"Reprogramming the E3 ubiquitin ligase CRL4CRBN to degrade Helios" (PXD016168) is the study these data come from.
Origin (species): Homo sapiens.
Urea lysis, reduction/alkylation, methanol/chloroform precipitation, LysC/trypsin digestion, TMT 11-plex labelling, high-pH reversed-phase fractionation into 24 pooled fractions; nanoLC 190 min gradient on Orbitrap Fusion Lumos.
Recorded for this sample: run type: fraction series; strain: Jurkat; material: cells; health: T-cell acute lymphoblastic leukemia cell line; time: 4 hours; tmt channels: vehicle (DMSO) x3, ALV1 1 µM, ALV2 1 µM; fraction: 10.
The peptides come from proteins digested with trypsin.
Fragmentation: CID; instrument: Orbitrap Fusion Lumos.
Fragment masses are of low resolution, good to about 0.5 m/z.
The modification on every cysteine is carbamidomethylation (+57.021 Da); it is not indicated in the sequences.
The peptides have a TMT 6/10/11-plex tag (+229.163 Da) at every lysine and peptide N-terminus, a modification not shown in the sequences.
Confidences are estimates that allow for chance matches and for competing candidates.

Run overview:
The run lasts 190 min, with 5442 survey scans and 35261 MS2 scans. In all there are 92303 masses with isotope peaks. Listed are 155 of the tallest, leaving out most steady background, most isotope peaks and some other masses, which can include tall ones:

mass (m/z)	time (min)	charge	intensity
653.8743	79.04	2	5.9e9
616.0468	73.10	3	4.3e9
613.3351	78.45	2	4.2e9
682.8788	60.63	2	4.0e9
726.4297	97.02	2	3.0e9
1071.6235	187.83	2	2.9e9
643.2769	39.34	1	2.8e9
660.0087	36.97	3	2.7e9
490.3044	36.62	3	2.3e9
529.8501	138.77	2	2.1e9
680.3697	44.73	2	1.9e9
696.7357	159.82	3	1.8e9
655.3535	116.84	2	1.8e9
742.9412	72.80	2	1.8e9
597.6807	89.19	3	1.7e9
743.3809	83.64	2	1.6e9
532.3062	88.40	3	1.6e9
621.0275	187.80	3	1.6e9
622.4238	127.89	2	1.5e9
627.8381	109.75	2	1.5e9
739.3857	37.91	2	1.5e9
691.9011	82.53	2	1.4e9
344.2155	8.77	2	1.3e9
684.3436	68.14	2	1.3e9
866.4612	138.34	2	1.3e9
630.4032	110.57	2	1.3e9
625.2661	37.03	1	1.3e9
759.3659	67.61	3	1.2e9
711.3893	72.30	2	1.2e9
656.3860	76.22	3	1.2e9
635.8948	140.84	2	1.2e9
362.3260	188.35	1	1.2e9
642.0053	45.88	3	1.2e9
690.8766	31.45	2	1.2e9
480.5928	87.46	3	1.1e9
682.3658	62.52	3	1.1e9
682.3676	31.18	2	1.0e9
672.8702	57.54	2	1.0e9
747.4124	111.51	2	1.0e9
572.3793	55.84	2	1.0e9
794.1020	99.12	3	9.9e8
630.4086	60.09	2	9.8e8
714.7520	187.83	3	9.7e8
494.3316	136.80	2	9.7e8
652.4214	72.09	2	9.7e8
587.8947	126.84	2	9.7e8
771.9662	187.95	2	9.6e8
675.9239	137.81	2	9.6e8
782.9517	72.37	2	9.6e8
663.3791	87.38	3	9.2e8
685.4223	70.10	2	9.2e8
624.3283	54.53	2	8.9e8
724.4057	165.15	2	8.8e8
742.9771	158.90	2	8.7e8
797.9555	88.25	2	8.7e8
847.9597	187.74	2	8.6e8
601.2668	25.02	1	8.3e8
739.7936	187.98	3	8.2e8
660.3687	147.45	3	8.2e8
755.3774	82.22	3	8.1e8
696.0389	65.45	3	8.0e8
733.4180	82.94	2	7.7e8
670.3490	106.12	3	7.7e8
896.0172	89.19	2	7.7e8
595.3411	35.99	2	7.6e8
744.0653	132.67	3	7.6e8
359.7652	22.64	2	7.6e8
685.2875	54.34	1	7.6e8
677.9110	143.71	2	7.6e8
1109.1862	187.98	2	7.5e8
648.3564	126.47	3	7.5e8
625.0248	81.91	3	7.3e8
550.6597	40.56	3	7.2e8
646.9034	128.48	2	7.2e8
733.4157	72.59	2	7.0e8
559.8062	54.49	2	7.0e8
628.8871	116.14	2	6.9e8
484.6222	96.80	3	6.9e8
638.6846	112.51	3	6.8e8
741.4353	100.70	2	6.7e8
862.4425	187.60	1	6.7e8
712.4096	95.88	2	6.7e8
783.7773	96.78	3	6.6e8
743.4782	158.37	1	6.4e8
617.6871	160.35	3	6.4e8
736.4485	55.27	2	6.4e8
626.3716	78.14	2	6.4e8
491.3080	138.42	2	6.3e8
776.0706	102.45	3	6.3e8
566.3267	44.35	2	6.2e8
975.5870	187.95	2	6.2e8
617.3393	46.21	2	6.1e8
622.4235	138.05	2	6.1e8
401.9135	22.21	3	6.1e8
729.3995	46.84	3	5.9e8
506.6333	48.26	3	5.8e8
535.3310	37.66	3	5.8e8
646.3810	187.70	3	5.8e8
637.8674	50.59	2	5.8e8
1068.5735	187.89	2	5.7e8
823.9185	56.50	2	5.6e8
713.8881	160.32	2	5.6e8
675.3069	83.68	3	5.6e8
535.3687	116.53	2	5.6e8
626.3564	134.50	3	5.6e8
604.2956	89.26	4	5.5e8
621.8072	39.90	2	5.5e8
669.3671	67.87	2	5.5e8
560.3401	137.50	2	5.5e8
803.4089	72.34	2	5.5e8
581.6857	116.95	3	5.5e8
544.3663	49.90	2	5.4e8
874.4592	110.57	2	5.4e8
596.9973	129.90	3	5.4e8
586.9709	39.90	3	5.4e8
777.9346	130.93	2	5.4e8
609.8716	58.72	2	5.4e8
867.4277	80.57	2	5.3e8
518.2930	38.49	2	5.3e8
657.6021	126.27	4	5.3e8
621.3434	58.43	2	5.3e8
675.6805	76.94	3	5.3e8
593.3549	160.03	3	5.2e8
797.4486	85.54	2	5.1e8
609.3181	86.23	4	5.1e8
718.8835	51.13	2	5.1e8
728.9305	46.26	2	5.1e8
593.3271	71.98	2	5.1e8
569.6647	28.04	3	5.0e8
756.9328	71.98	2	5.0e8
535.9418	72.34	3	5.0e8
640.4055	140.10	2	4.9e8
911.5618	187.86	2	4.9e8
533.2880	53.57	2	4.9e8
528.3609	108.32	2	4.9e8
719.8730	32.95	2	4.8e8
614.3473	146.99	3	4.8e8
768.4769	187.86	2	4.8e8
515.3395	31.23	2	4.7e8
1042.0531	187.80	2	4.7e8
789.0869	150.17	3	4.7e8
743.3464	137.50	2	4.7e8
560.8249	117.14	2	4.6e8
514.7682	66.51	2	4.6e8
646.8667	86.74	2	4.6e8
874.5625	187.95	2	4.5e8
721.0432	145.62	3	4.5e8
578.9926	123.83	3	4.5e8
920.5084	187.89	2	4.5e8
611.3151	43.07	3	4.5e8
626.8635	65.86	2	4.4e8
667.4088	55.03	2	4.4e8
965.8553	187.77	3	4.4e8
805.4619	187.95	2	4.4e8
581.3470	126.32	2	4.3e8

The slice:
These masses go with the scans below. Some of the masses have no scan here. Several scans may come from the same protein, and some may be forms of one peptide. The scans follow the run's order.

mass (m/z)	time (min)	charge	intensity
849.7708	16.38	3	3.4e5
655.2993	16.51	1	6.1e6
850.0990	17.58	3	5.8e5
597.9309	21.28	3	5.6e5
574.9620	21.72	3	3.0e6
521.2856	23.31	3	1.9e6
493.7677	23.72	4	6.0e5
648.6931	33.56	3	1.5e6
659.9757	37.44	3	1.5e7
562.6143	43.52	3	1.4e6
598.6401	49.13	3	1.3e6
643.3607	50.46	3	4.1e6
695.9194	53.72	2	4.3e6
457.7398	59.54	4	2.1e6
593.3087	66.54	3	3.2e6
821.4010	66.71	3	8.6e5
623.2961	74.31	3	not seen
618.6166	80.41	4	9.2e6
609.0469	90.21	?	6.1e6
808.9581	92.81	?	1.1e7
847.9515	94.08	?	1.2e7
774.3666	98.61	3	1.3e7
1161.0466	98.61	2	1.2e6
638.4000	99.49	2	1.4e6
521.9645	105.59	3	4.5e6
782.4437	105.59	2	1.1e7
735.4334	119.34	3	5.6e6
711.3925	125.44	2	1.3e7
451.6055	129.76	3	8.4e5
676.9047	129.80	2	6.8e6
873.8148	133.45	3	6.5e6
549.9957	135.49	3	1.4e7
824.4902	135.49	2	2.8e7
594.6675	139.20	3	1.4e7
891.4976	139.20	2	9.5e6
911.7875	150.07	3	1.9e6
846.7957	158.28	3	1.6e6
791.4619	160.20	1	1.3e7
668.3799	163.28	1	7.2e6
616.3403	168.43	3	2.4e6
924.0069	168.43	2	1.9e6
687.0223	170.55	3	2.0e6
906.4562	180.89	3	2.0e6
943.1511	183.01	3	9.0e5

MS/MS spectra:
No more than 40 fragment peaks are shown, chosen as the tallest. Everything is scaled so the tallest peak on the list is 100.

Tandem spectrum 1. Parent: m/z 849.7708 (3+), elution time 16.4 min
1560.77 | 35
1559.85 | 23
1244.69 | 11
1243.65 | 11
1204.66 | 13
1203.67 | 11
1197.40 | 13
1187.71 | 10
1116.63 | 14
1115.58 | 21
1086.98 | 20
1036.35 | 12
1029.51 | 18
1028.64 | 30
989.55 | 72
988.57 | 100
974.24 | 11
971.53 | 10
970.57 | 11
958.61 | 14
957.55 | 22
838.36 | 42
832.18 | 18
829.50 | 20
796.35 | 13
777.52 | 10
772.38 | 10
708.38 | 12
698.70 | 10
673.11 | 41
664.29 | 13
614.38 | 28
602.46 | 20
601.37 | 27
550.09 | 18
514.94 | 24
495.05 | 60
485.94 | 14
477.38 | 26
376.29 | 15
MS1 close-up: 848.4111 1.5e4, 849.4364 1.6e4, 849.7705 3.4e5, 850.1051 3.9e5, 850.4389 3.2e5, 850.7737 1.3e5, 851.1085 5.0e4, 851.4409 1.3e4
Fragment ions: y1 = 376.29, y2 = 477.38, y6++ = 495.05, b9++ = 514.94, b4 = 601.37, y3 = 614.38, b12++ = 673.11, b6 = 772.38, y4 = 777.52, y12++ = 796.35, b7 = 829.50, b8 = 957.55, b8 isotope = 958.61, y6-H2O = 970.57, y16++ = 974.24, y6 = 988.57, y6 isotope = 989.55, b9 = 1028.64, b9 isotope = 1029.51, b18++ = 1036.35, b19++ = 1086.98, b10 = 1115.58, y7 = 1116.63, y8 = 1203.67, b11 = 1243.65, b14 = 1559.85
Candidate: ANSVGNGQASQTSQPNYHTK
Reliability: 0.99

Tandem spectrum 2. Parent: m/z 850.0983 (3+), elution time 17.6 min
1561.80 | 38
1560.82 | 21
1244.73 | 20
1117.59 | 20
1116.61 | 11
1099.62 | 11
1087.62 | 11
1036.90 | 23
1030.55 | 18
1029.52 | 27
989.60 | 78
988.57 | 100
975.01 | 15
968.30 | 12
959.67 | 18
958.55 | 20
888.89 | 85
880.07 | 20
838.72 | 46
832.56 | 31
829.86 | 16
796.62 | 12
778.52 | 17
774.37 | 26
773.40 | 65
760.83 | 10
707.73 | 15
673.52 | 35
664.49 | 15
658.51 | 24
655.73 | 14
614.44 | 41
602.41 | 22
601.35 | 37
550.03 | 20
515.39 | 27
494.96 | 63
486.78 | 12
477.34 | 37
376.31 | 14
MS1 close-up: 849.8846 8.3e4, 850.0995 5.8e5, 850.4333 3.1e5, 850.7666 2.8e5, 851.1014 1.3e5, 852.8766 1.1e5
Relative to scan 1, this peptide measures about 0.98 Da heavier. Shared peaks include scan 1's b4, b9++, b12++, y1, y2, y3, y6 and y6++.
Fragment ions: y1 = 376.31, y2 = 477.34, y6++ = 494.96, b9++ = 515.39, b10-H2O++ or y7-H2O++ = 550.03, b4 = 601.35, y3 = 614.44, b5 = 658.51, b12-H2O++ = 664.49, b12++ = 673.52, y11++ = 760.83, b6 = 773.40, b6 isotope = 774.37, b15++ = 829.86, y14++ = 888.89, b8 = 958.55, b17++ = 968.30, y6 = 988.57, y6 isotope = 989.60, b9 = 1029.52, b9 isotope = 1030.55, b18++ = 1036.90, y7-NH3 = 1099.62, y7 or b10 = 1116.61, b11 = 1244.73, b14 = 1560.82
Candidate: ANSVGN[Deamidated]GQASQTSQPNYHTK
Reliability: 0.95

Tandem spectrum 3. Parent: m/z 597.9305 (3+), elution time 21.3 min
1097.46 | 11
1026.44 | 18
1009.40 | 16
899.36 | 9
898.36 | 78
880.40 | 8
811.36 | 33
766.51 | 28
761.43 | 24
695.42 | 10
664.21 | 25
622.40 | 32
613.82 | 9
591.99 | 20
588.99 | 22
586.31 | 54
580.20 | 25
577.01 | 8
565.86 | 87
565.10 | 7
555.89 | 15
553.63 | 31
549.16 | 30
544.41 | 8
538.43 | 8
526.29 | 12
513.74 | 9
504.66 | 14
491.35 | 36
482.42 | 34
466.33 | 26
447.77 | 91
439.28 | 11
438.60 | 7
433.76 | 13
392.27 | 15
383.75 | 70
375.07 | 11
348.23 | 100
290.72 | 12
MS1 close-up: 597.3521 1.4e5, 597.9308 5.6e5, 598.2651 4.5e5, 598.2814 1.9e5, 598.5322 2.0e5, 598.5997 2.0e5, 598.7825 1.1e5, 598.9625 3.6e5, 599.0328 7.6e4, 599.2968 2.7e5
Fragment ions: b3++ = 290.72, b4++ = 348.23, b5++ = 383.75, b6-H2O++ = 438.60, b6++ = 447.77, b2 = 466.33, b7-H2O++ = 482.42, b7++ = 491.35, y8++ = 513.74, y4 or y9++ = 549.16, b12+++ = 553.63, b8-H2O++ = 555.89, b8++ = 565.10, precursor-H2O+++ = 591.99, b9++ = 622.40, y5 = 664.21, b4 = 695.42, b11++ = 761.43, b5 = 766.51, y6 = 811.36, y7 = 898.36, y7 isotope = 899.36, y8-NH3 = 1009.40, y8 = 1026.44, y9 = 1097.46
Candidate: VHNDAQSFDYDHD
Reliability: 0.99

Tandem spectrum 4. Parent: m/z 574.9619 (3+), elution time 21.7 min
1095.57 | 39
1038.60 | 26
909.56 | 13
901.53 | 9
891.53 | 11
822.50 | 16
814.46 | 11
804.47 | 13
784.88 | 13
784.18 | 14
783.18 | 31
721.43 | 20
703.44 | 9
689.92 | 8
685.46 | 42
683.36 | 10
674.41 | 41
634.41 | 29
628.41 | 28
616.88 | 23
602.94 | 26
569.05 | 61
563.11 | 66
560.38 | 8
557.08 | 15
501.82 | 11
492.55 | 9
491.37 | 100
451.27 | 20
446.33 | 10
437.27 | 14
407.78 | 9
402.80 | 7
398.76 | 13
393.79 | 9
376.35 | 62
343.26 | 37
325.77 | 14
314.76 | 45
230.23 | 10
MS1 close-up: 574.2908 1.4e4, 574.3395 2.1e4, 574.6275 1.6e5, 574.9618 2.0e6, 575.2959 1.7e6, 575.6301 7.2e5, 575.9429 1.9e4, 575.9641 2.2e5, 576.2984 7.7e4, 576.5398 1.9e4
Fragment ions: y3++ = 314.76, y4++ = 343.26, y1 = 376.35, b6-H2O++ = 402.80, y5++ = 407.78, b7-H2O++ = 446.33, y6++ = 451.27, y2 = 491.37, y2 isotope = 492.55, y7++ = 501.82, precursor-H2O+++ = 569.05, b10++ = 616.88, y3 = 628.41, b4 = 634.41, b11++ = 674.41, y4 = 685.46, y11++ = 689.92, b5-H2O = 703.44, b5 = 721.43, b6-H2O = 804.47, y5 = 814.46, b6 = 822.50, b7-H2O = 891.53, y6 = 901.53, b7 = 909.56, b8 = 1038.60, b9 = 1095.57
Candidate: DAFASTSEGHDK
Reliability: 0.99

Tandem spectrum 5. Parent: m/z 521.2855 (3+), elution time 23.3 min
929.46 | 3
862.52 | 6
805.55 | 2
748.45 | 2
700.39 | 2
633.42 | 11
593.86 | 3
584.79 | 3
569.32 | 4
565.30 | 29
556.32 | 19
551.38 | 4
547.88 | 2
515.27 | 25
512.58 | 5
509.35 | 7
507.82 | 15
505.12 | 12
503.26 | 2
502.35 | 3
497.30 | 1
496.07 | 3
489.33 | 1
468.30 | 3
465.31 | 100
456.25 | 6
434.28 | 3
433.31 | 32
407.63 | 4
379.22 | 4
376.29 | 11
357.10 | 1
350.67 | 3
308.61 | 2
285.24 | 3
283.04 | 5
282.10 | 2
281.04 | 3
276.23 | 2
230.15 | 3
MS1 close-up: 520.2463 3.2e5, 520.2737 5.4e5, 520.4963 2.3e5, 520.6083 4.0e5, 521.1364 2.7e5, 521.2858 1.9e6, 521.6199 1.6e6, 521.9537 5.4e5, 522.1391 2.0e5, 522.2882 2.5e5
Fragment ions: b3++ = 285.24, b4++ = 350.67, y1 = 376.29, b5++ = 379.22, b6++ = 407.63, y2 = 433.31, y2 isotope = 434.28, b7-H2O++ = 456.25, b7++ = 465.31, b2 = 468.30, y3-H2O = 502.35, precursor-H2O+++ = 515.27, y9++ = 547.88, b3-H2O = 551.38, b9-H2O++ = 556.32, b9++ = 565.30, b3 = 569.32, b10-H2O++ = 584.79, b10++ = 593.86, y4 = 633.42, b4 = 700.39, y5 = 748.45, y6 = 805.55, y7 = 862.52, b7 = 929.46
Candidate: THTMGGDLSGK
Reliability: 0.99

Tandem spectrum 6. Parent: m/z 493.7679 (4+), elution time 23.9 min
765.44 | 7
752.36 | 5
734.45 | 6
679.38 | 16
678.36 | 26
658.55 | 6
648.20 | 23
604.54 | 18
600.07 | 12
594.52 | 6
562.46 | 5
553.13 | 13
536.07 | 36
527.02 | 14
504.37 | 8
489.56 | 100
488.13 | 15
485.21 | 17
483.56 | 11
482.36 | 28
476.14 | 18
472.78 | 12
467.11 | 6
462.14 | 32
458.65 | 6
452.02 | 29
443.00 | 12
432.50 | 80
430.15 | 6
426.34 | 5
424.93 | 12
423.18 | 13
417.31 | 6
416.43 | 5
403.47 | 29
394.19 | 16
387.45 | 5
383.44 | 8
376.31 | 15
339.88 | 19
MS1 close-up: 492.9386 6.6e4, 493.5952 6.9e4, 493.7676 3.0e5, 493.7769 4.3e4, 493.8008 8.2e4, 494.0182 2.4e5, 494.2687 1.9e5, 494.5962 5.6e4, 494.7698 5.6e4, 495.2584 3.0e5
Fragment ions: y5++ = 339.88, y6++ = 383.44, b3++ = 387.45, b7+++ = 403.47, b8+++ = 432.50, y7++ or b4++ = 452.02, y3 = 482.36, y3 isotope = 483.56, precursor-H2O++++ = 489.56, b6++ or y9++ = 536.07, b7++ = 604.54, b8++ = 648.20, y5 = 678.36, y6 = 765.44
Candidate: KGEEPAHSPVFCR
Reliability: 0.95

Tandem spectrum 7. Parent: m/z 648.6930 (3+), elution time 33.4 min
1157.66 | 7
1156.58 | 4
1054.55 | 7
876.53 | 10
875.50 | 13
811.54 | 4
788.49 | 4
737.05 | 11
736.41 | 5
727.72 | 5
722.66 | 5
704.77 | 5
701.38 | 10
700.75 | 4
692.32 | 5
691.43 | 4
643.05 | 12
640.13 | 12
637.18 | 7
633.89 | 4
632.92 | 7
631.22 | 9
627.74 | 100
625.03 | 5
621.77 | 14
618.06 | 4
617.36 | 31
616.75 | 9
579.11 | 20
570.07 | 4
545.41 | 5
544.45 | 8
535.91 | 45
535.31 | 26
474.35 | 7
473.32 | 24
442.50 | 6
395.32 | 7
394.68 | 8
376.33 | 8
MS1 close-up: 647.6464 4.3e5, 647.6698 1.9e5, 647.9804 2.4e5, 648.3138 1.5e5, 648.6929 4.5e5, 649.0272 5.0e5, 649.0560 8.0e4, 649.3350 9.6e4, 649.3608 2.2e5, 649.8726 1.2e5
Fragment ions: y1 = 376.33, b6++ = 442.50, y2 = 473.32, y2 isotope = 474.35, b8++ = 535.31, y3 = 544.45, b9++ = 579.11, b10++ = 627.74, precursor-H2O+++ = 643.05, y4 = 691.43, y5 = 788.49, y6 = 875.50, b9 = 1156.58
Candidate: RPSALEADSPM[Oxidation]APK
Reliability: 0.99

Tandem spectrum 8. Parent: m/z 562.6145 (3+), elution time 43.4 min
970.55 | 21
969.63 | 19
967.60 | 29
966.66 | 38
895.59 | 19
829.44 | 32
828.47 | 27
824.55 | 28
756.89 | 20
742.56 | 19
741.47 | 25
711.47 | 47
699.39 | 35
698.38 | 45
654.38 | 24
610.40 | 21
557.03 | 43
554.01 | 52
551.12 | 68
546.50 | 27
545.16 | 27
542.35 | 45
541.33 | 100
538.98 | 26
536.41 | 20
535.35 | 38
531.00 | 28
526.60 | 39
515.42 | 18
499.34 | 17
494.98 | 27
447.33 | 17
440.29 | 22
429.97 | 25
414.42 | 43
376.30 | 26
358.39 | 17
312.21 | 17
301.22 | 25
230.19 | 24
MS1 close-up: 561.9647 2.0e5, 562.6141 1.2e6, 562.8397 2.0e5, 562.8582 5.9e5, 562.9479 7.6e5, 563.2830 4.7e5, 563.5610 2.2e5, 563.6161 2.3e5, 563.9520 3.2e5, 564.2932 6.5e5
Fragment ions: b1 = 301.22, y2 = 312.21, y3 = 440.29, y8++ = 494.98, b3 = 535.35, y4 = 541.33, y4 isotope = 542.35, precursor-H2O+++ = 557.03, y5 = 654.38, b4 = 698.38, y6 = 741.47, y7 = 828.47
Candidate: AFSYCSSLTQHR
Reliability: 0.99

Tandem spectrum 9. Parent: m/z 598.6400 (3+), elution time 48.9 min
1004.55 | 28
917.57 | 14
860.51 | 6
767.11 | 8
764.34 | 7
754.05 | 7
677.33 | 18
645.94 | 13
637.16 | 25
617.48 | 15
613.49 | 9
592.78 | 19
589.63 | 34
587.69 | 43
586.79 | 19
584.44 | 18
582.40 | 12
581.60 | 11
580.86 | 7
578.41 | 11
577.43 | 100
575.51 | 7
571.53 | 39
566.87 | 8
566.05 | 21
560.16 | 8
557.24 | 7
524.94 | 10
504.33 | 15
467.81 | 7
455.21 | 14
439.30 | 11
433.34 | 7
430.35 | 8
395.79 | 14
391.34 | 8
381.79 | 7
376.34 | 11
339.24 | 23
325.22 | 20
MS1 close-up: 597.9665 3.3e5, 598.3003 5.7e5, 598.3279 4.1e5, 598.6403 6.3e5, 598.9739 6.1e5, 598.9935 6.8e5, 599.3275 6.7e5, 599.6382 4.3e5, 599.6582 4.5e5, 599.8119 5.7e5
Fragment ions: b3++ = 339.24, y3 = 391.34, b4++ = 395.79, b5++ = 439.30, b6++ = 467.81, y4 = 504.33, b7++ = 524.94, b8++ = 589.63, precursor-H2O+++ = 592.78, y5 = 617.48, b9++ = 645.94, b3 = 677.33, y7 = 860.51, y8 = 917.57, y9 = 1004.55
Candidate: M[Oxidation]YHLSGNEIISER
Reliability: 0.99

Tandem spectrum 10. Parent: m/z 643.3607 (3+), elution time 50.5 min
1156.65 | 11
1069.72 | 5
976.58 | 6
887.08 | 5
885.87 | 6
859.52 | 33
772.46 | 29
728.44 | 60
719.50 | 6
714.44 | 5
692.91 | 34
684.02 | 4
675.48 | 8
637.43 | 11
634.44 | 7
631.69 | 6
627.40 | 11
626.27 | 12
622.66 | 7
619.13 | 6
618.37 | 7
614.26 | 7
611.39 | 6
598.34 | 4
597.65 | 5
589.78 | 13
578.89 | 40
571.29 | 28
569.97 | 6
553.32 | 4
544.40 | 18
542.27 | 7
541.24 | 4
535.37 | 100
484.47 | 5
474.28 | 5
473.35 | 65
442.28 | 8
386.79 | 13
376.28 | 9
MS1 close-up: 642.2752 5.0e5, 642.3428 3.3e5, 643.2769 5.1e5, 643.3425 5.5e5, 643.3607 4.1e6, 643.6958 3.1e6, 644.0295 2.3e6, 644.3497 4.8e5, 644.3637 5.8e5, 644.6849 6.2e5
Compared with scan 7, the neutral mass is about 16.00 Da lighter. Shared peaks include scan 7's b6++, b8++, b9, b9++, y1, y2 and y3. Shifted by that mass: that scan's y4 to 675.48, y5 to 772.46, y6 to 859.52.
Fragment ions: y1 = 376.28, y5++ = 386.79, b6++ = 442.28, y2 = 473.35, y2 isotope = 474.28, b8++ = 535.37, y3 = 544.40, b3-NH3 = 553.32, b9-H2O++ = 569.97, b9++ = 578.89, b10-H2O++ = 618.37, precursor-H2O+++ = 637.43, y4 = 675.48, b11-H2O++ = 684.02, b11++ = 692.91, y12-H2O++ = 714.44, b12-H2O++ = 719.50, b12++ = 728.44, y5 = 772.46, y6 = 859.52, b8 = 1069.72, b9 = 1156.65
Candidate: RPSALEADSPMAPK
Reliability: 0.99

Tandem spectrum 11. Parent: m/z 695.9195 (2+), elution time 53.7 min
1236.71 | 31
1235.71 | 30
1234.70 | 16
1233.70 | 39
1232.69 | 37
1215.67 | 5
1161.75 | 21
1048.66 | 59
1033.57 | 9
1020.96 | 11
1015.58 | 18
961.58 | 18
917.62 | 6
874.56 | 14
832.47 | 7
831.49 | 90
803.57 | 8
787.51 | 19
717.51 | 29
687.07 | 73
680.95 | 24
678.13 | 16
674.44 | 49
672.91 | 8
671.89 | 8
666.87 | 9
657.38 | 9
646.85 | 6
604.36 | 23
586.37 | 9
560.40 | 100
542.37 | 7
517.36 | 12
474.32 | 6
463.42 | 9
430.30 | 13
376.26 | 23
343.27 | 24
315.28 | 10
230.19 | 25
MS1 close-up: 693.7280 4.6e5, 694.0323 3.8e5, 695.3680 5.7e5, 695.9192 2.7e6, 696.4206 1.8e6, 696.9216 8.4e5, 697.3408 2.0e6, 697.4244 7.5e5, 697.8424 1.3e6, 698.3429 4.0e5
Fragment ions: a1 = 315.28, b1 = 343.27, y1 = 376.26, b2 = 430.30, y2 = 463.42, b3 = 517.36, y3-H2O = 542.37, y3 = 560.40, b4-H2O = 586.37, b4 = 604.36, y4-NH3 = 657.38, y4 = 674.44, precursor-H2O++ = 687.07, b5 = 717.51, y5 = 787.51, a6 = 803.57, b6 = 831.49, b6 isotope = 832.47, y6 = 874.56, y7 = 961.58, b8 = 1015.58, y8 = 1048.66
Candidate: LSSSLNPSK
Reliability: 0.99

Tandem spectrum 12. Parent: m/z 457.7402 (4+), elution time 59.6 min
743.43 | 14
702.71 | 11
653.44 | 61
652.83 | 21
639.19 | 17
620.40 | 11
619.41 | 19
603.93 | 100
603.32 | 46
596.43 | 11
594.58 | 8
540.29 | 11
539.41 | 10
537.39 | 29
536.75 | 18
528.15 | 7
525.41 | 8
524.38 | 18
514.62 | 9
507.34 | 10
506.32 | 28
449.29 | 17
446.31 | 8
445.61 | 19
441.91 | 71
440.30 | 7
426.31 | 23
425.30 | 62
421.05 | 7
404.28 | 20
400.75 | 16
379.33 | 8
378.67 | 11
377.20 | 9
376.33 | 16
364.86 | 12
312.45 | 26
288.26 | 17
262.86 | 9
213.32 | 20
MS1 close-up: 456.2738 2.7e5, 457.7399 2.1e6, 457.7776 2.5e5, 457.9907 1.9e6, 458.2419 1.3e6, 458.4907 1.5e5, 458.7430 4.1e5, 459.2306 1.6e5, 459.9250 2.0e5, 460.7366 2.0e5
Fragment ions: y3++ = 213.32, y4++ = 262.86, y2 = 288.26, y5++ = 312.45, y7-H2O++ or y10+++ = 404.28, y3 = 425.30, y3 isotope = 426.31, y11+++ = 441.91, b2 = 506.32, y4 = 524.38, y4 isotope = 525.41, y9++ or b7-H2O++ = 536.75, b8-H2O++ = 594.58, b8++ = 603.32, b3 = 619.41, b9++ or y11-H2O++ = 652.83, b10++ = 702.71
Candidate: FELHCSSDVVHIR
Reliability: 0.99

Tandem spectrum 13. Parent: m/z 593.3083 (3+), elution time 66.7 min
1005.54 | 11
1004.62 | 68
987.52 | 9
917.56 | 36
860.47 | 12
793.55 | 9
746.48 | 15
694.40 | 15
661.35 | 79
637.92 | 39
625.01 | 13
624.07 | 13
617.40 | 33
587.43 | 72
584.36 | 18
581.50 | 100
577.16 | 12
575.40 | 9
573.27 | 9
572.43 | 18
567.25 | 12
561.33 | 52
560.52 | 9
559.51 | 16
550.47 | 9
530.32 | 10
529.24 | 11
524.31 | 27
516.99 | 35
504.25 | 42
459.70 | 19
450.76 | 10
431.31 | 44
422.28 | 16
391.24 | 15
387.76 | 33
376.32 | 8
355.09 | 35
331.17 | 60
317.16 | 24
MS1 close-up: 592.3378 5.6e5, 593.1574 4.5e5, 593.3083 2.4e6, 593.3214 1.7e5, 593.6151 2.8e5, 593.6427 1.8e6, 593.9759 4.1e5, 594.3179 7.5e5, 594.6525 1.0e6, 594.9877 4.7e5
Against scan 9, this peptide measures about 16.00 Da lighter. Recurring here: that scan's y3, y4, y5, y7, y8 and y9. Shifted by that mass, divided by the ion's charge: scan 9's b3 to 661.35, b3++ to 331.17, b4++ to 387.76, b7++ to 516.99, b8++ to 581.50.
Fragment ions: b3++ = 331.17, b4++ = 387.76, y3 = 391.24, b6++ or y8++ = 459.70, y4 = 504.25, b7++ = 516.99, b2 = 524.31, y10-H2O++ = 550.47, y10++ = 559.51, b8-H2O++ = 572.43, b8++ = 581.50, precursor-H2O+++ = 587.43, y5 = 617.40, b9++ = 637.92, b3 = 661.35, b10++ = 694.40, y6 = 746.48, b12-H2O++ = 793.55, y7 = 860.47, y8 = 917.56, y9-NH3 = 987.52, y9 = 1004.62, y9 isotope = 1005.54
Candidate: MYHLSGNEIISER
Reliability: 0.99

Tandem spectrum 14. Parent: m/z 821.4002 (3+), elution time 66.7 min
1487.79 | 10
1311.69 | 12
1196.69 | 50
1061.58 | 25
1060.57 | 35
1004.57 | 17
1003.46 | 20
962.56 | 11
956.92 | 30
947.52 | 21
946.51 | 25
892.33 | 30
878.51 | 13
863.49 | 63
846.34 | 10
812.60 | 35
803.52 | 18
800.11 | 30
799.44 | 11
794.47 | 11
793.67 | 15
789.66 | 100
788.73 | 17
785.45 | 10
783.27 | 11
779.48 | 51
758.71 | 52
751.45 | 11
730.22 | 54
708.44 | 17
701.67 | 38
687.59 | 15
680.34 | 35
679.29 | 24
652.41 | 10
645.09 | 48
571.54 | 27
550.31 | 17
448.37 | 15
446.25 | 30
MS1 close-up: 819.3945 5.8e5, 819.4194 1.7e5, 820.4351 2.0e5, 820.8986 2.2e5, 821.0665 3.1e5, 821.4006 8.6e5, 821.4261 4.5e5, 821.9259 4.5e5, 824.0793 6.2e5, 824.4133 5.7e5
Fragment ions: nothing assigned
Candidate: unidentified

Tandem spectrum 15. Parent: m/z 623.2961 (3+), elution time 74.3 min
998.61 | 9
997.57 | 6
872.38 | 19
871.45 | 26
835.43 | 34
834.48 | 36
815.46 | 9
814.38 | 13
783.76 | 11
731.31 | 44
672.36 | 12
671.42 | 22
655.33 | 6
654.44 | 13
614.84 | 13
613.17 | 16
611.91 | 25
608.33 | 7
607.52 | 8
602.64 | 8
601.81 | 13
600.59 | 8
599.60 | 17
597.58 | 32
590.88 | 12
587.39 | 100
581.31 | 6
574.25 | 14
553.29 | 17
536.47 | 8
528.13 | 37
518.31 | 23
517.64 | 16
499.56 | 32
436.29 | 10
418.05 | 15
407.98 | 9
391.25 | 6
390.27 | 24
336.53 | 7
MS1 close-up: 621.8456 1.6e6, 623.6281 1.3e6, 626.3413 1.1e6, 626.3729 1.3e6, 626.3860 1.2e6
Fragment ions: y3 or b1 = 390.27, y6++ = 407.98, y7++ = 436.29, b6++ = 499.56, y8++ = 517.64, b7++ = 528.13, y4 = 553.29, y5 = 654.44, y5 isotope = 655.33, b4 = 671.42, b4 isotope = 672.36, y6 = 814.38, b5 = 834.48, y7 = 871.45, b6 = 997.57
Candidate: CPLAYYGCTYSQR
Reliability: 0.99

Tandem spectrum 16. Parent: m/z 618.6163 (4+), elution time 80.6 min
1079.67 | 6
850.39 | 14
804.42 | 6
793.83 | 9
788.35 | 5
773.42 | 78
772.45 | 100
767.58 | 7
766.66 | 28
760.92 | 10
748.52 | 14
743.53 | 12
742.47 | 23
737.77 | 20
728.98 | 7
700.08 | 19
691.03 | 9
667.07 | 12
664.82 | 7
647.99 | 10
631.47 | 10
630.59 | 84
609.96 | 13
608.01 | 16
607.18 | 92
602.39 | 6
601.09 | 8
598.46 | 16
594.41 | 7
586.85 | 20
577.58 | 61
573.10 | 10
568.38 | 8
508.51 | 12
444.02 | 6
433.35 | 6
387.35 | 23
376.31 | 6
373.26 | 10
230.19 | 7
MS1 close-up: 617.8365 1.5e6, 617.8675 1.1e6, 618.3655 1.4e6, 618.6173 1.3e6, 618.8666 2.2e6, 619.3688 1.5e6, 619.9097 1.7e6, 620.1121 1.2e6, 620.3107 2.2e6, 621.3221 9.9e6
Fragment ions: b3++ = 387.35, b4++ = 444.02, b5++ = 508.51, b6++ = 573.10, b9+++ = 577.58, y9++ = 607.18, b10+++ or y14+++ = 609.96, b7++ = 630.59, b11+++ = 647.99, y10++ = 664.82, b12+++ = 667.07, b13+++ = 700.08, y11++ = 728.98, b14+++ = 737.77, y7 = 742.47, y7 isotope = 743.53, b15+++ = 766.66, y12++ = 793.83, y13++ = 850.39
Candidate: KGEIEEDLKPNGVLSR
Reliability: 0.99

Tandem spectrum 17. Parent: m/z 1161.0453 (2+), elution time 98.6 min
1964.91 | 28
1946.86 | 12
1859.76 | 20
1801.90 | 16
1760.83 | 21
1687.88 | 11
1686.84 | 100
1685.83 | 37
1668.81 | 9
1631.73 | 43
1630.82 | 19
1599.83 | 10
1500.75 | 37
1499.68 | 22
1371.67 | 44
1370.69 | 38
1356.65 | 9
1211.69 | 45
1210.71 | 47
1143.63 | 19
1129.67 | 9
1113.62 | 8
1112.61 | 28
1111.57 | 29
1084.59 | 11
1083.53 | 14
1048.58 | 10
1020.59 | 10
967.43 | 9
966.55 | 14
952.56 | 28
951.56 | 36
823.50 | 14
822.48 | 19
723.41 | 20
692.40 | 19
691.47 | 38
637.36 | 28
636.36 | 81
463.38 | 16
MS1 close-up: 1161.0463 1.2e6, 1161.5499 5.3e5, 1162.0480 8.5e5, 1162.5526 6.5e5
Fragment ions: y2 = 463.38, b3 = 636.36, b3 isotope = 637.36, y4 = 691.47, y4 isotope = 692.40, b4 = 723.41, b5 = 822.48, b6 = 951.56, b6 isotope = 952.56, y6 = 966.55, y6 isotope = 967.43, a7 = 1083.53, b7 = 1111.57, y7 = 1113.62, y8 = 1210.71, y8 isotope = 1211.69, y9 = 1370.69, y10 = 1499.68, b11 = 1630.82, y12-NH3 = 1668.81, y12 = 1685.83, y14-NH3 = 1946.86
Candidate: QYDSVECPFCDEVSK
Reliability: 0.99

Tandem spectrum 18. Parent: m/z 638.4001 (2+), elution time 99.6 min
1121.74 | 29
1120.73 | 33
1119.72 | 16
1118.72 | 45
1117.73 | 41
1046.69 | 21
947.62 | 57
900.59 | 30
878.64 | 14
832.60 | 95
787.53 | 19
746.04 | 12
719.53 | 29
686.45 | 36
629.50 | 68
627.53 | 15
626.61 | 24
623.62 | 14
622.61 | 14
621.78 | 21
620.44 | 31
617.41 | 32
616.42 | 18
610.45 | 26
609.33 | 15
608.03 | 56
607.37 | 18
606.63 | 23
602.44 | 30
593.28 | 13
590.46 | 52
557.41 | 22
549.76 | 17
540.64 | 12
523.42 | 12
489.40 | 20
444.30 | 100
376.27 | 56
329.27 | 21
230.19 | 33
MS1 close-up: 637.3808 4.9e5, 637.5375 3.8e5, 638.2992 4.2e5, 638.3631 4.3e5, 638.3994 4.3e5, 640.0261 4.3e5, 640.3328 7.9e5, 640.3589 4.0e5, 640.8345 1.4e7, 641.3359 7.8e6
Fragment ions: b1 = 329.27, y1 = 376.27, b2 = 444.30, y2 = 489.40, b3 = 557.41, y3 = 590.46, precursor-H2O++ = 629.50, b4 = 686.45, y4 = 719.53, b5 = 787.53, y5 = 832.60, b6 = 900.59, y6 = 947.62
Candidate: VDLETLK
Reliability: 0.99

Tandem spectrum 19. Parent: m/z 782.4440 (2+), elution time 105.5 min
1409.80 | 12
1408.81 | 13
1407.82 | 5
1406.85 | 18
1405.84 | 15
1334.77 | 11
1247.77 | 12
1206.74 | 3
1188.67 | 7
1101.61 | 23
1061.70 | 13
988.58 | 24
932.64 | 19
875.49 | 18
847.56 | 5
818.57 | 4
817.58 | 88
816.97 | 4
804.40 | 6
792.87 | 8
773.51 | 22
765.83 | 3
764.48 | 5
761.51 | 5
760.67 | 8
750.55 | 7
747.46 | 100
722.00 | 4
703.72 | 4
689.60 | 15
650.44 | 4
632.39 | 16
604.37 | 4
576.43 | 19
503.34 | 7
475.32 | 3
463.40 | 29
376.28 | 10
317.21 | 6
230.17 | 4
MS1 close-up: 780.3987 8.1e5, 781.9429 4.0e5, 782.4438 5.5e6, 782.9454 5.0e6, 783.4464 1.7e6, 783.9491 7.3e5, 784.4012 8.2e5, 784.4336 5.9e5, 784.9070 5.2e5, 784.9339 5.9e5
Fragment ions: b1 = 317.21, y1 = 376.28, y2 = 463.40, a2 = 475.32, b2 = 503.34, y3 = 576.43, a3 = 604.37, b3 = 632.39, y4 = 689.60, b4 = 747.46, y5 = 760.67, y5 isotope = 761.51, precursor-H2O++ = 773.51, b5 = 804.40, y6 = 817.58, y6 isotope = 818.57, a6 = 847.56, b6 = 875.49, y7 = 932.64, b7 = 988.58, y8 = 1061.70, b8 = 1101.61, b9 = 1188.67, y9 = 1247.77
Candidate: SWEDGALISK
Reliability: 0.99

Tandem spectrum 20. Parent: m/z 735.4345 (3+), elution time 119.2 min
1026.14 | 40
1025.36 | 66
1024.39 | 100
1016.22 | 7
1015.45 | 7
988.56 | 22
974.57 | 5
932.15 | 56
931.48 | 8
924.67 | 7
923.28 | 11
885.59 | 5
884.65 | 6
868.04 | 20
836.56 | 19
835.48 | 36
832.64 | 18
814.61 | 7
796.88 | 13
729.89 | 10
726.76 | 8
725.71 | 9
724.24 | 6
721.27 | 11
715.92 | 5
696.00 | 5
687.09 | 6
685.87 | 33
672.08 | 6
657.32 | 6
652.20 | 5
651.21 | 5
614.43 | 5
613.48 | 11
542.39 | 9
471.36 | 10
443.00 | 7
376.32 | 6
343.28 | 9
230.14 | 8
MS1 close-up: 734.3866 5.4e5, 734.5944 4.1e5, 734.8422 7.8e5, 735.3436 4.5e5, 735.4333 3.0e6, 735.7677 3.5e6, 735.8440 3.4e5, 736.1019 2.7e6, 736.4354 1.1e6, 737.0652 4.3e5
Fragment ions: b1 = 343.28, y1 = 376.32, b2 = 471.36, b3 = 542.39, b4 = 613.48, b4 isotope = 614.43, y10++ = 652.20, b11++ = 685.87, y13++ = 796.88, y6 = 835.48, y6 isotope = 836.56, y16++ = 931.48, y7-NH3 = 974.57
Candidate: LQAAMASVIVRPSSSTK
Reliability: 0.99

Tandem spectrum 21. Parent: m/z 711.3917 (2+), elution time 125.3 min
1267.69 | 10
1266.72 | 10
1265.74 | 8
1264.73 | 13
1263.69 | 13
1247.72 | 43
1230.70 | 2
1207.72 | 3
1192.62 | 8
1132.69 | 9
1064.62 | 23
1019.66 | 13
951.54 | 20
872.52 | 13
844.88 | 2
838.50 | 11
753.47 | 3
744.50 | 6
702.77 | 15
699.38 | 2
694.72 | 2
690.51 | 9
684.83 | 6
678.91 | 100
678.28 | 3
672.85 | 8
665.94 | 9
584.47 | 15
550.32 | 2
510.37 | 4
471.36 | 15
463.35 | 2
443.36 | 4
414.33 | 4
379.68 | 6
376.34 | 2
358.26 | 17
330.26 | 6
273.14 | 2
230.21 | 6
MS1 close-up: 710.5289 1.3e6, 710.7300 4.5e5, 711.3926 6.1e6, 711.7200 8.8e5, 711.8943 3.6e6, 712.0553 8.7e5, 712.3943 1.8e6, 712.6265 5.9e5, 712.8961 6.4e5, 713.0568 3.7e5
Fragment ions: y2-NH3 = 273.14, a1 = 330.26, b1 = 358.26, a2 = 443.36, b2 = 471.36, y4 = 550.32, b3 = 584.47, y5 = 678.28, precursor-H2O++ = 702.77, b4 = 744.50, y6 = 838.50, b5 = 872.52, y7 = 951.54, b6 = 1019.66, y8 = 1064.62, b7 = 1132.69, b8-NH3 = 1230.70, b8 = 1247.72
Candidate: QILCQFIDR
Reliability: 0.99

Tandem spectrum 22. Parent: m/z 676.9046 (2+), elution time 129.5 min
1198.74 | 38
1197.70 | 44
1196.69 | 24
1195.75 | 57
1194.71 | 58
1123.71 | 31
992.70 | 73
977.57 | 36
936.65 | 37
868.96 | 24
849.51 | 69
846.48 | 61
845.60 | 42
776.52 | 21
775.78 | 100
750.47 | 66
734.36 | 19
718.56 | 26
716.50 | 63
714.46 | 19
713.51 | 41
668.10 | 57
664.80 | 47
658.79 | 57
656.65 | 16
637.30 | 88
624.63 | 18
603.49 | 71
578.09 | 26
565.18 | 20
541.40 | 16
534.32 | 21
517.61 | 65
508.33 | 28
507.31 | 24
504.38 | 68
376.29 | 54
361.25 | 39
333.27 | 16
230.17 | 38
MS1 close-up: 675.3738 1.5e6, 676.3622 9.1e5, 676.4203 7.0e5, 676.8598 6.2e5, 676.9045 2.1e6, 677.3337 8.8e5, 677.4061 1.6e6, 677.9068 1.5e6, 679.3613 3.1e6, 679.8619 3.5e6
Fragment ions: a1 = 333.27, b1 = 361.25, y1 = 376.29, y2 = 504.38, b2 = 508.33, y3 = 603.49, b3 = 637.30, precursor-H2O++ = 668.10, y4 = 716.50, b4 = 750.47, y5 = 845.60, b5 = 849.51, b6 = 977.57, y6 = 992.70
Candidate: MFELVQK
Reliability: 0.99

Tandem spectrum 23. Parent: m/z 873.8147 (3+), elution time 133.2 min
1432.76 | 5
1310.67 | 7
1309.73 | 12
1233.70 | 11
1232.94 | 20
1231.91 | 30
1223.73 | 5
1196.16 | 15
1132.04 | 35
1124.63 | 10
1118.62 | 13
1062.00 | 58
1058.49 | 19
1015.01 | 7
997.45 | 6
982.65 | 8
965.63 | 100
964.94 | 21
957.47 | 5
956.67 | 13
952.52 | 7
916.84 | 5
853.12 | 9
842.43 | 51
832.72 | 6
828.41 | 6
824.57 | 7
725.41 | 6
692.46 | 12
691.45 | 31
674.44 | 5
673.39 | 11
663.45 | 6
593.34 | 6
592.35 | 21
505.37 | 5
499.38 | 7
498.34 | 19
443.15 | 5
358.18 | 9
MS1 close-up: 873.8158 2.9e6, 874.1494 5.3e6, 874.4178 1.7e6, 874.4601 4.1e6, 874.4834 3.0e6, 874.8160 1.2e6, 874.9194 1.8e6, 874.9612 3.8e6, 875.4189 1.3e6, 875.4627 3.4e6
Fragment ions: b1 = 358.18, y4 = 498.34, y4 isotope = 499.38, b2 = 505.37, b3 = 592.35, b3 isotope = 593.34, a4 = 663.45, b4-H2O = 673.39, b4 = 691.45, b4 isotope = 692.46, y15++ = 832.72, y17++ = 916.84, b16-H2O++ = 952.52, b7 = 956.67, y18++ = 964.94, y9 = 965.63, y20++ = 1058.49, b18++ = 1062.00, y21++ = 1132.04, y12 = 1309.73
Candidate: QFSVPPAPTRPSCPAVAEIPLR
Reliability: 0.90

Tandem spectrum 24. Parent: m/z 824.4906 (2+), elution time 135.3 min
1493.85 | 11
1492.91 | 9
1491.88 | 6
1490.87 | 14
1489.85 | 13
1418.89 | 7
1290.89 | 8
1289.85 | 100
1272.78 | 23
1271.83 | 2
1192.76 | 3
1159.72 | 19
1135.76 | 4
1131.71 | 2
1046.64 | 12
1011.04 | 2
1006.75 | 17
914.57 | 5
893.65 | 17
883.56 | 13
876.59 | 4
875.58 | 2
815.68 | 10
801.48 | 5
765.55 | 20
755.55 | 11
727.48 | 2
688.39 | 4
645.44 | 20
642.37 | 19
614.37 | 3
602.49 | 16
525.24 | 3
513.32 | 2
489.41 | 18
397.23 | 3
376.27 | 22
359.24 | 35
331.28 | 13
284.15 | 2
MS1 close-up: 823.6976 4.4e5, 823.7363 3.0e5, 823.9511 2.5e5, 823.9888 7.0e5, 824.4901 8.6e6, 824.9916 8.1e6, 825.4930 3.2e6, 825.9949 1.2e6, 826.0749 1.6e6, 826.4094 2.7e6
Fragment ions: a1 = 331.28, b1 = 359.24, y1 = 376.27, y2 = 489.41, b3 = 513.32, y3 = 602.49, a4 = 614.37, b4 = 642.37, y9++ = 645.44, a5 = 727.48, b5 = 755.55, y4 = 765.55, precursor-H2O++ = 815.68, y5-H2O = 875.58, y5-NH3 = 876.59, b6 = 883.56, y5 = 893.65, y6 = 1006.75, b7 = 1046.64, a8 = 1131.71, y7 = 1135.76, b8 = 1159.72, y8 = 1192.76, y9-H2O = 1271.83, b9 = 1272.78, y9 = 1289.85, y9 isotope = 1290.89
Candidate: EPGEIQYLIK
Reliability: 0.99

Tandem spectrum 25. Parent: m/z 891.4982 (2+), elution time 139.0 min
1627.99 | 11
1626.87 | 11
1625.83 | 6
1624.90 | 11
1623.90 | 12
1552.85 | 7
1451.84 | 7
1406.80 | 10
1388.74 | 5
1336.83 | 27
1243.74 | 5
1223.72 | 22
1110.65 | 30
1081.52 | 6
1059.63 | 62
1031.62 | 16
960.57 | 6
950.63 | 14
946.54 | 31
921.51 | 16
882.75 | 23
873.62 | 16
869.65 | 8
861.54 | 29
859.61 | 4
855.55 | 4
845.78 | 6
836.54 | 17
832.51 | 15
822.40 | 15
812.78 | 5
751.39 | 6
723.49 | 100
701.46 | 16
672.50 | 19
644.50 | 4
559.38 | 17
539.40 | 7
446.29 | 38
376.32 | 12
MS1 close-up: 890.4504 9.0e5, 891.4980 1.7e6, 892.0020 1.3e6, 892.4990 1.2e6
Fragment ions: y1 = 376.32, b2 = 446.29, y2 = 539.40, b3 = 559.38, a4 = 644.50, b4 = 672.50, y4 = 723.49, b5 = 832.51, y5 = 836.54, precursor-H2O++ = 882.75, b6 = 946.54, y6 = 950.63, a7 = 1031.62, b7 = 1059.63, y7 = 1110.65, y8 = 1223.72, b9 = 1243.74, y9 = 1336.83, b10-H2O = 1388.74, b10 = 1406.80, y10 = 1451.84
Candidate: TDILCNLPSYK
Reliability: 0.99

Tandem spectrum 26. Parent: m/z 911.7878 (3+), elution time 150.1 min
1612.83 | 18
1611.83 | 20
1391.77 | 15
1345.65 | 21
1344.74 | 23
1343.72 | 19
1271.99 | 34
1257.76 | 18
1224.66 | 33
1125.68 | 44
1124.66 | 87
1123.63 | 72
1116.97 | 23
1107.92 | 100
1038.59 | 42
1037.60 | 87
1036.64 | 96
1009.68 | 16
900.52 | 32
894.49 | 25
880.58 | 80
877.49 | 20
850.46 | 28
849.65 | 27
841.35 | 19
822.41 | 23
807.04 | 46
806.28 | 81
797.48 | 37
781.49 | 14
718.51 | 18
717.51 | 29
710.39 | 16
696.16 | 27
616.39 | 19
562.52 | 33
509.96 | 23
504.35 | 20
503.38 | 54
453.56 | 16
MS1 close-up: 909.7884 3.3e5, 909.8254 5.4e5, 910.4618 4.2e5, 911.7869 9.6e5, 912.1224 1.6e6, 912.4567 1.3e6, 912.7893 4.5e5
Fragment ions: y4 = 503.38, y4 isotope = 504.35, b8++ = 562.52, y5 = 616.39, b11++ = 696.16, y6 = 717.51, y14++ = 806.28, b5 = 822.41, y15++ = 849.65, y7 = 880.58, y8 = 1009.68, b7 = 1036.64, b8 = 1123.63, y11 = 1343.72
Candidate: TCM[Oxidation]IATISPGISSCEYTLNTLR
Reliability: 0.90

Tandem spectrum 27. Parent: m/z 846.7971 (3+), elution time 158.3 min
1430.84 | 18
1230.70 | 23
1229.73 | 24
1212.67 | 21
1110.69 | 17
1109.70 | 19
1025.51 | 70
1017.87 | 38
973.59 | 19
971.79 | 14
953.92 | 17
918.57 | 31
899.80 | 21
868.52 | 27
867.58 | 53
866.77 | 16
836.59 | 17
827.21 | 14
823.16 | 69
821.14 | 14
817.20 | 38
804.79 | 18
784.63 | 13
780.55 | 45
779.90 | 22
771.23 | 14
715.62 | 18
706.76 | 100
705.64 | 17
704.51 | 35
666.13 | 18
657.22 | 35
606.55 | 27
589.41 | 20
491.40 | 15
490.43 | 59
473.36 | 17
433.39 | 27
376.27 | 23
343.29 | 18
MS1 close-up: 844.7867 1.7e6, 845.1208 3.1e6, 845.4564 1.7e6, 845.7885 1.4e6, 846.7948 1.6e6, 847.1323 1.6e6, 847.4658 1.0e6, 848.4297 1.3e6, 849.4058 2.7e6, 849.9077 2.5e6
Fragment ions: b1 = 343.29, y1 = 376.27, y2-NH3 = 473.36, y2 = 490.43, y2 isotope = 491.40, y3 = 589.41, b11-H2O++ = 606.55, b12-H2O++ = 657.22, b12++ = 666.13, y4 = 704.51, y4 isotope = 705.64, b13-H2O++ = 706.76, b13++ = 715.62, b14-H2O++ = 771.23, b14++ = 779.90, b6 = 784.63, b15++ = 836.59, y5 = 867.58, y5 isotope = 868.52, b18++ = 1025.51, y7 = 1109.70, y7 isotope = 1110.69, b11 = 1229.73, b11 isotope = 1230.70
Candidate: LPSGTVDGSSVTVEIYDVNK
Reliability: 0.99

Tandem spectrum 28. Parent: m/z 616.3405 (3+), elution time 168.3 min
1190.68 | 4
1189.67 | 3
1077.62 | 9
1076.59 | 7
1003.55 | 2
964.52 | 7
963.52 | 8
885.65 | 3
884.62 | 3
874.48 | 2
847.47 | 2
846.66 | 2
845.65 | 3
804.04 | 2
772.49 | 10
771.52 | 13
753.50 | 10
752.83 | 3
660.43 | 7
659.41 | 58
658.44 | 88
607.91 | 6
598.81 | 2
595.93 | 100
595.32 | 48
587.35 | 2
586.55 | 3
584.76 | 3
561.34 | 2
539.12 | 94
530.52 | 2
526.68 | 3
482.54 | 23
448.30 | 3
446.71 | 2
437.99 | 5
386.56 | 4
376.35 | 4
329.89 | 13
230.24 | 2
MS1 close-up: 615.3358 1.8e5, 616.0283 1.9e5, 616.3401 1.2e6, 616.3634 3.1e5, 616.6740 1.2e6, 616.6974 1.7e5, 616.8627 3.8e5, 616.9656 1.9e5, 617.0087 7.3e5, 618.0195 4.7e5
Fragment ions: y5++ = 329.89, y3 = 448.30, b7++ = 482.54, b8++ = 539.12, y4 = 561.34, b9-H2O++ = 586.55, b9++ = 595.32, y5 = 658.44, y6-H2O = 753.50, y6 = 771.52, b6-H2O = 874.48, y7 = 884.62, b7 = 963.52, b8 = 1076.59, b9 = 1189.67
Candidate: FNQESGALIPLCLR
Reliability: 0.90

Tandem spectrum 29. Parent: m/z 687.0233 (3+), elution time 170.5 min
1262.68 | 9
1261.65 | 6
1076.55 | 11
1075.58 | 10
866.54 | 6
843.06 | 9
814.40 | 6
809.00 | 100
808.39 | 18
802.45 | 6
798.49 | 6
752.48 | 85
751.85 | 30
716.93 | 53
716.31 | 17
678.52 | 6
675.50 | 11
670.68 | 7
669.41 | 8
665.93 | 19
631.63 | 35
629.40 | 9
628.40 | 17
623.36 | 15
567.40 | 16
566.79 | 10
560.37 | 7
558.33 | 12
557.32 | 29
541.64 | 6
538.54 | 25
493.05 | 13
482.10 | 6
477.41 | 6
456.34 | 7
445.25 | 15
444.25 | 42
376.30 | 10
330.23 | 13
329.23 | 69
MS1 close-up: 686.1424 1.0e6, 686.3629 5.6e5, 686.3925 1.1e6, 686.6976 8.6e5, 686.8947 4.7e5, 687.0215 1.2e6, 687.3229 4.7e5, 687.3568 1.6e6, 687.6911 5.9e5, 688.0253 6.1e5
Fragment ions: y3 = 329.23, y4 = 444.25, y4 isotope = 445.25, b2 = 456.34, y10++ = 493.05, b7++ = 538.54, y5 = 557.32, y5 isotope = 558.33, b8++ = 566.79, y6 = 628.40, b9++ = 631.63, b11++ = 716.31, b12++ = 751.85, y8 = 798.49, b13++ = 808.39, b7 = 1075.58, b9 = 1261.65
Candidate: LLCGECLGELGAIDPGR
Reliability: 0.99

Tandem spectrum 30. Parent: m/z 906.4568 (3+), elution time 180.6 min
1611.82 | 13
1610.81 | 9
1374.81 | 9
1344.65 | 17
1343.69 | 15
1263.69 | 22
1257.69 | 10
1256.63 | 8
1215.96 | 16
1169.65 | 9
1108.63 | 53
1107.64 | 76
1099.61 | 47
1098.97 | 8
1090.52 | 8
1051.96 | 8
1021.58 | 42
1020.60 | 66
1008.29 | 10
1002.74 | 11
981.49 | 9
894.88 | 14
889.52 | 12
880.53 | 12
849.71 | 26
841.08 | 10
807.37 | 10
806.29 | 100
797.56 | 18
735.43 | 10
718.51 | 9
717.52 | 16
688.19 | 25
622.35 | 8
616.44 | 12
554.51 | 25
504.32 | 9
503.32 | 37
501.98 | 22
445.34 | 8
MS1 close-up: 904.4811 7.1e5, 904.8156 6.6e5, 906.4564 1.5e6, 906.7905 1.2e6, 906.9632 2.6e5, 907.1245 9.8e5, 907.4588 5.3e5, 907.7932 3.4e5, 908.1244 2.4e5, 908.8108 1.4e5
Relative to scan 26, the neutral mass is about 15.99 Da lighter. Recurring here: scan 26's y4, y5, y6, y7, y11, y14++ and y15++. Shifted by that mass, divided by the ion's charge: that scan's b7 to 1020.60, b8 to 1107.64, b8++ to 554.51, b11++ to 688.19.
Fragment ions: y4 = 503.32, y4 isotope = 504.32, b8++ = 554.51, y5 = 616.44, b3 = 622.35, b11++ = 688.19, y6 = 717.52, y6 isotope = 718.51, b4 = 735.43, y14++ = 806.29, y15++ = 849.71, y7 = 880.53, b6-H2O = 889.52, b7 = 1020.60, b7 isotope = 1021.58, b17++ = 1051.96, b8-NH3 = 1090.52, b18-H2O++ = 1098.97, b8 = 1107.64, b8 isotope = 1108.63, y9 = 1169.65, b20++ = 1215.96, y10 = 1256.63, y11 = 1343.69, b11 = 1374.81, y14 = 1610.81
Candidate: TCMIATISPGISSCEYTLNTLR
Reliability: 0.99

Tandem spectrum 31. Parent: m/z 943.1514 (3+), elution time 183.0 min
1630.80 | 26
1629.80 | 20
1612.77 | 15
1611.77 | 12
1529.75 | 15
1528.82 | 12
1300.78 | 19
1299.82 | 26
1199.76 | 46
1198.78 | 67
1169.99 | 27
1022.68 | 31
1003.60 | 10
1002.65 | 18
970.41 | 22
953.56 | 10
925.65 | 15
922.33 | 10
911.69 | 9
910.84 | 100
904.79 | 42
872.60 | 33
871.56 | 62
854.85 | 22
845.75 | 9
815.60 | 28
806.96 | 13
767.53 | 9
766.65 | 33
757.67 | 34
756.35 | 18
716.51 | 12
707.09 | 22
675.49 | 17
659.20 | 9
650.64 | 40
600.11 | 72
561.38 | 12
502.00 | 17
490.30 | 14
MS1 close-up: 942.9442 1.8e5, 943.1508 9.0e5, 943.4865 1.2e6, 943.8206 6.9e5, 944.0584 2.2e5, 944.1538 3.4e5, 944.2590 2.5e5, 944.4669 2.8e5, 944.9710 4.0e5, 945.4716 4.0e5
Fragment ions: y3 = 490.30, y8++ = 502.00, y4 = 561.38, y10++ = 600.11, y11++ = 650.64, y5 = 675.49, y12++ = 707.09, y13++ = 757.67, b13-H3PO4++ = 766.65, b13++ = 815.60, y15-H2O++ = 845.75, y15++ = 854.85, y7 = 871.56, y7 isotope = 872.60, b15-H2O++ = 904.79, precursor-H3PO4+++ = 910.84, a7 = 925.65, b7 = 953.56, y8 = 1002.65, y8 isotope = 1003.60, b8-H3PO4 = 1022.68, b20++ = 1169.99, y10 = 1198.78, y10 isotope = 1199.76, y11 = 1299.82, y11 isotope = 1300.78, b12 = 1528.82, b13-H2O = 1611.77, b13-H2O isotope = 1612.77, b13 = 1629.80
Candidate: EGSYSSLS[Phospho]PPTLTPVMPVNAGGK
Reliability: 0.75
Could also be: EGSYS[Phospho]SLSPPTLTPVMPVNAGGK (confidence 0.05); EGS[Phospho]YSSLSPPTLTPVMPVNAGGK (confidence 0.05); EGSYSS[Phospho]LSPPTLTPVMPVNAGGK (confidence 0.05)

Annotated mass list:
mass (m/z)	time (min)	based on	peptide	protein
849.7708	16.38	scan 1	ANSVGNGQASQTSQPNYHTK	JMJD1C
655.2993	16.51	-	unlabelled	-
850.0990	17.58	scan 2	ANSVGN[Deamidated]GQASQTSQPNYHTK	JMJD1C
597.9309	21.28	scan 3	VHNDAQSFDYDHD	CALU
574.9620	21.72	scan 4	DAFASTSEGHDK	FAM169A
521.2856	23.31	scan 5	THTMGGDLSGK	KIF2C
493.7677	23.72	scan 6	KGEEPAHSPVFCR	JMJD1C
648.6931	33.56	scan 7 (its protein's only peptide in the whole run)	RPSALEADSPM[Oxidation]APK	KIF18B (rests on one peptide)
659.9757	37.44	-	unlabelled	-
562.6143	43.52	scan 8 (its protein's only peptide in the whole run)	AFSYCSSLTQHR	ZNF184 (rests on one peptide)
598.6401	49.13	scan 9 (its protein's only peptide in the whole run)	M[Oxidation]YHLSGNEIISER	KLHL6 (rests on one peptide)
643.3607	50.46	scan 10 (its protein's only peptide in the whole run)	RPSALEADSPMAPK	KIF18B (rests on one peptide)
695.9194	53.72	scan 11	LSSSLNPSK	ATR
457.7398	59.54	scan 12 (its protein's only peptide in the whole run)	FELHCSSDVVHIR	ATG2B (rests on one peptide)
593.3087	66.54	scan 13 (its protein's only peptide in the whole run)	MYHLSGNEIISER	KLHL6 (rests on one peptide)
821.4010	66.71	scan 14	unlabelled	-
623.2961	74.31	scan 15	CPLAYYGCTYSQR	FBXO30
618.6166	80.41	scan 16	KGEIEEDLKPNGVLSR	JMJD1C
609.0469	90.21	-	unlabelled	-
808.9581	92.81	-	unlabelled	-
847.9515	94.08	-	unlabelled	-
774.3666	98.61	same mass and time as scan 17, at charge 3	QYDSVECPFCDEVSK	CDK9
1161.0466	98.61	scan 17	QYDSVECPFCDEVSK	CDK9
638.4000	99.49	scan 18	VDLETLK	RSF1
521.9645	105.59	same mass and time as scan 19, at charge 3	SWEDGALISK	CHD1
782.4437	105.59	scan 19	SWEDGALISK	CHD1
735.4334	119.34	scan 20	LQAAMASVIVRPSSSTK	JMJD1C
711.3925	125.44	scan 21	QILCQFIDR	ATR
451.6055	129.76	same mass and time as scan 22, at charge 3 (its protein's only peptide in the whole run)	MFELVQK	ATG4A (rests on one peptide)
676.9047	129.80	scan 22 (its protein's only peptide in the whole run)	MFELVQK	ATG4A (rests on one peptide)
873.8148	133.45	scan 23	QFSVPPAPTRPSCPAVAEIPLR	KIF2C
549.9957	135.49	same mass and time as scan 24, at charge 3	EPGEIQYLIK	CHD1
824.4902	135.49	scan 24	EPGEIQYLIK	CHD1
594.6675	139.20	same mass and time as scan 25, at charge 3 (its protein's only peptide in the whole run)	TDILCNLPSYK	FBXO45 (rests on one peptide)
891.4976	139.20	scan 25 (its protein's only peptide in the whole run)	TDILCNLPSYK	FBXO45 (rests on one peptide)
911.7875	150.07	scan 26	TCM[Oxidation]IATISPGISSCEYTLNTLR	KIF2C
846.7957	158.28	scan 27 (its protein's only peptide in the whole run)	LPSGTVDGSSVTVEIYDVNK	KBTBD2 (rests on one peptide)
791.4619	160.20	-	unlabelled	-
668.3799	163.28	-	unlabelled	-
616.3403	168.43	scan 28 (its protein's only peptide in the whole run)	FNQESGALIPLCLR	SUFU (rests on one peptide)
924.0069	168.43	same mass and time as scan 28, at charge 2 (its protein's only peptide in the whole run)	FNQESGALIPLCLR	SUFU (rests on one peptide)
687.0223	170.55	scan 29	LLCGECLGELGAIDPGR	ATR
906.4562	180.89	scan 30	TCMIATISPGISSCEYTLNTLR	KIF2C
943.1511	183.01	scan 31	EGSYSSLS[Phospho]PPTLTPVMPVNAGGK (site uncertain)	JMJD1C

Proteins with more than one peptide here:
- Scans 1, 2, 6, 16, 20 and 31: 5 peptides of Probable JmjC domain-containing histone demethylation protein 2C (JMJD1C, Q15652). These scans cover residues 1221-1243, 1298-1314, 1530-1549, 1661-1676 and 1741-1753 of its 2540 residues.
- Scans 5, 23, 26 and 30: 3 peptides of Kinesin-like protein KIF2C (KIF2C, Q99661). These scans cover residues 142-163, 355-365 and 559-580 of its 725 residues.
- Scans 11, 21 and 29: 3 peptides of Serine/threonine-protein kinase ATR (ATR, Q13535). These scans cover residues 35-43, 434-442 and 1352-1368 of its 2644 residues.
- Scans 19 and 24: 2 peptides of Chromodomain-helicase-DNA-binding protein 1 (CHD1, O14646). These scans cover residues 312-321 and 422-431 of its 1710 residues.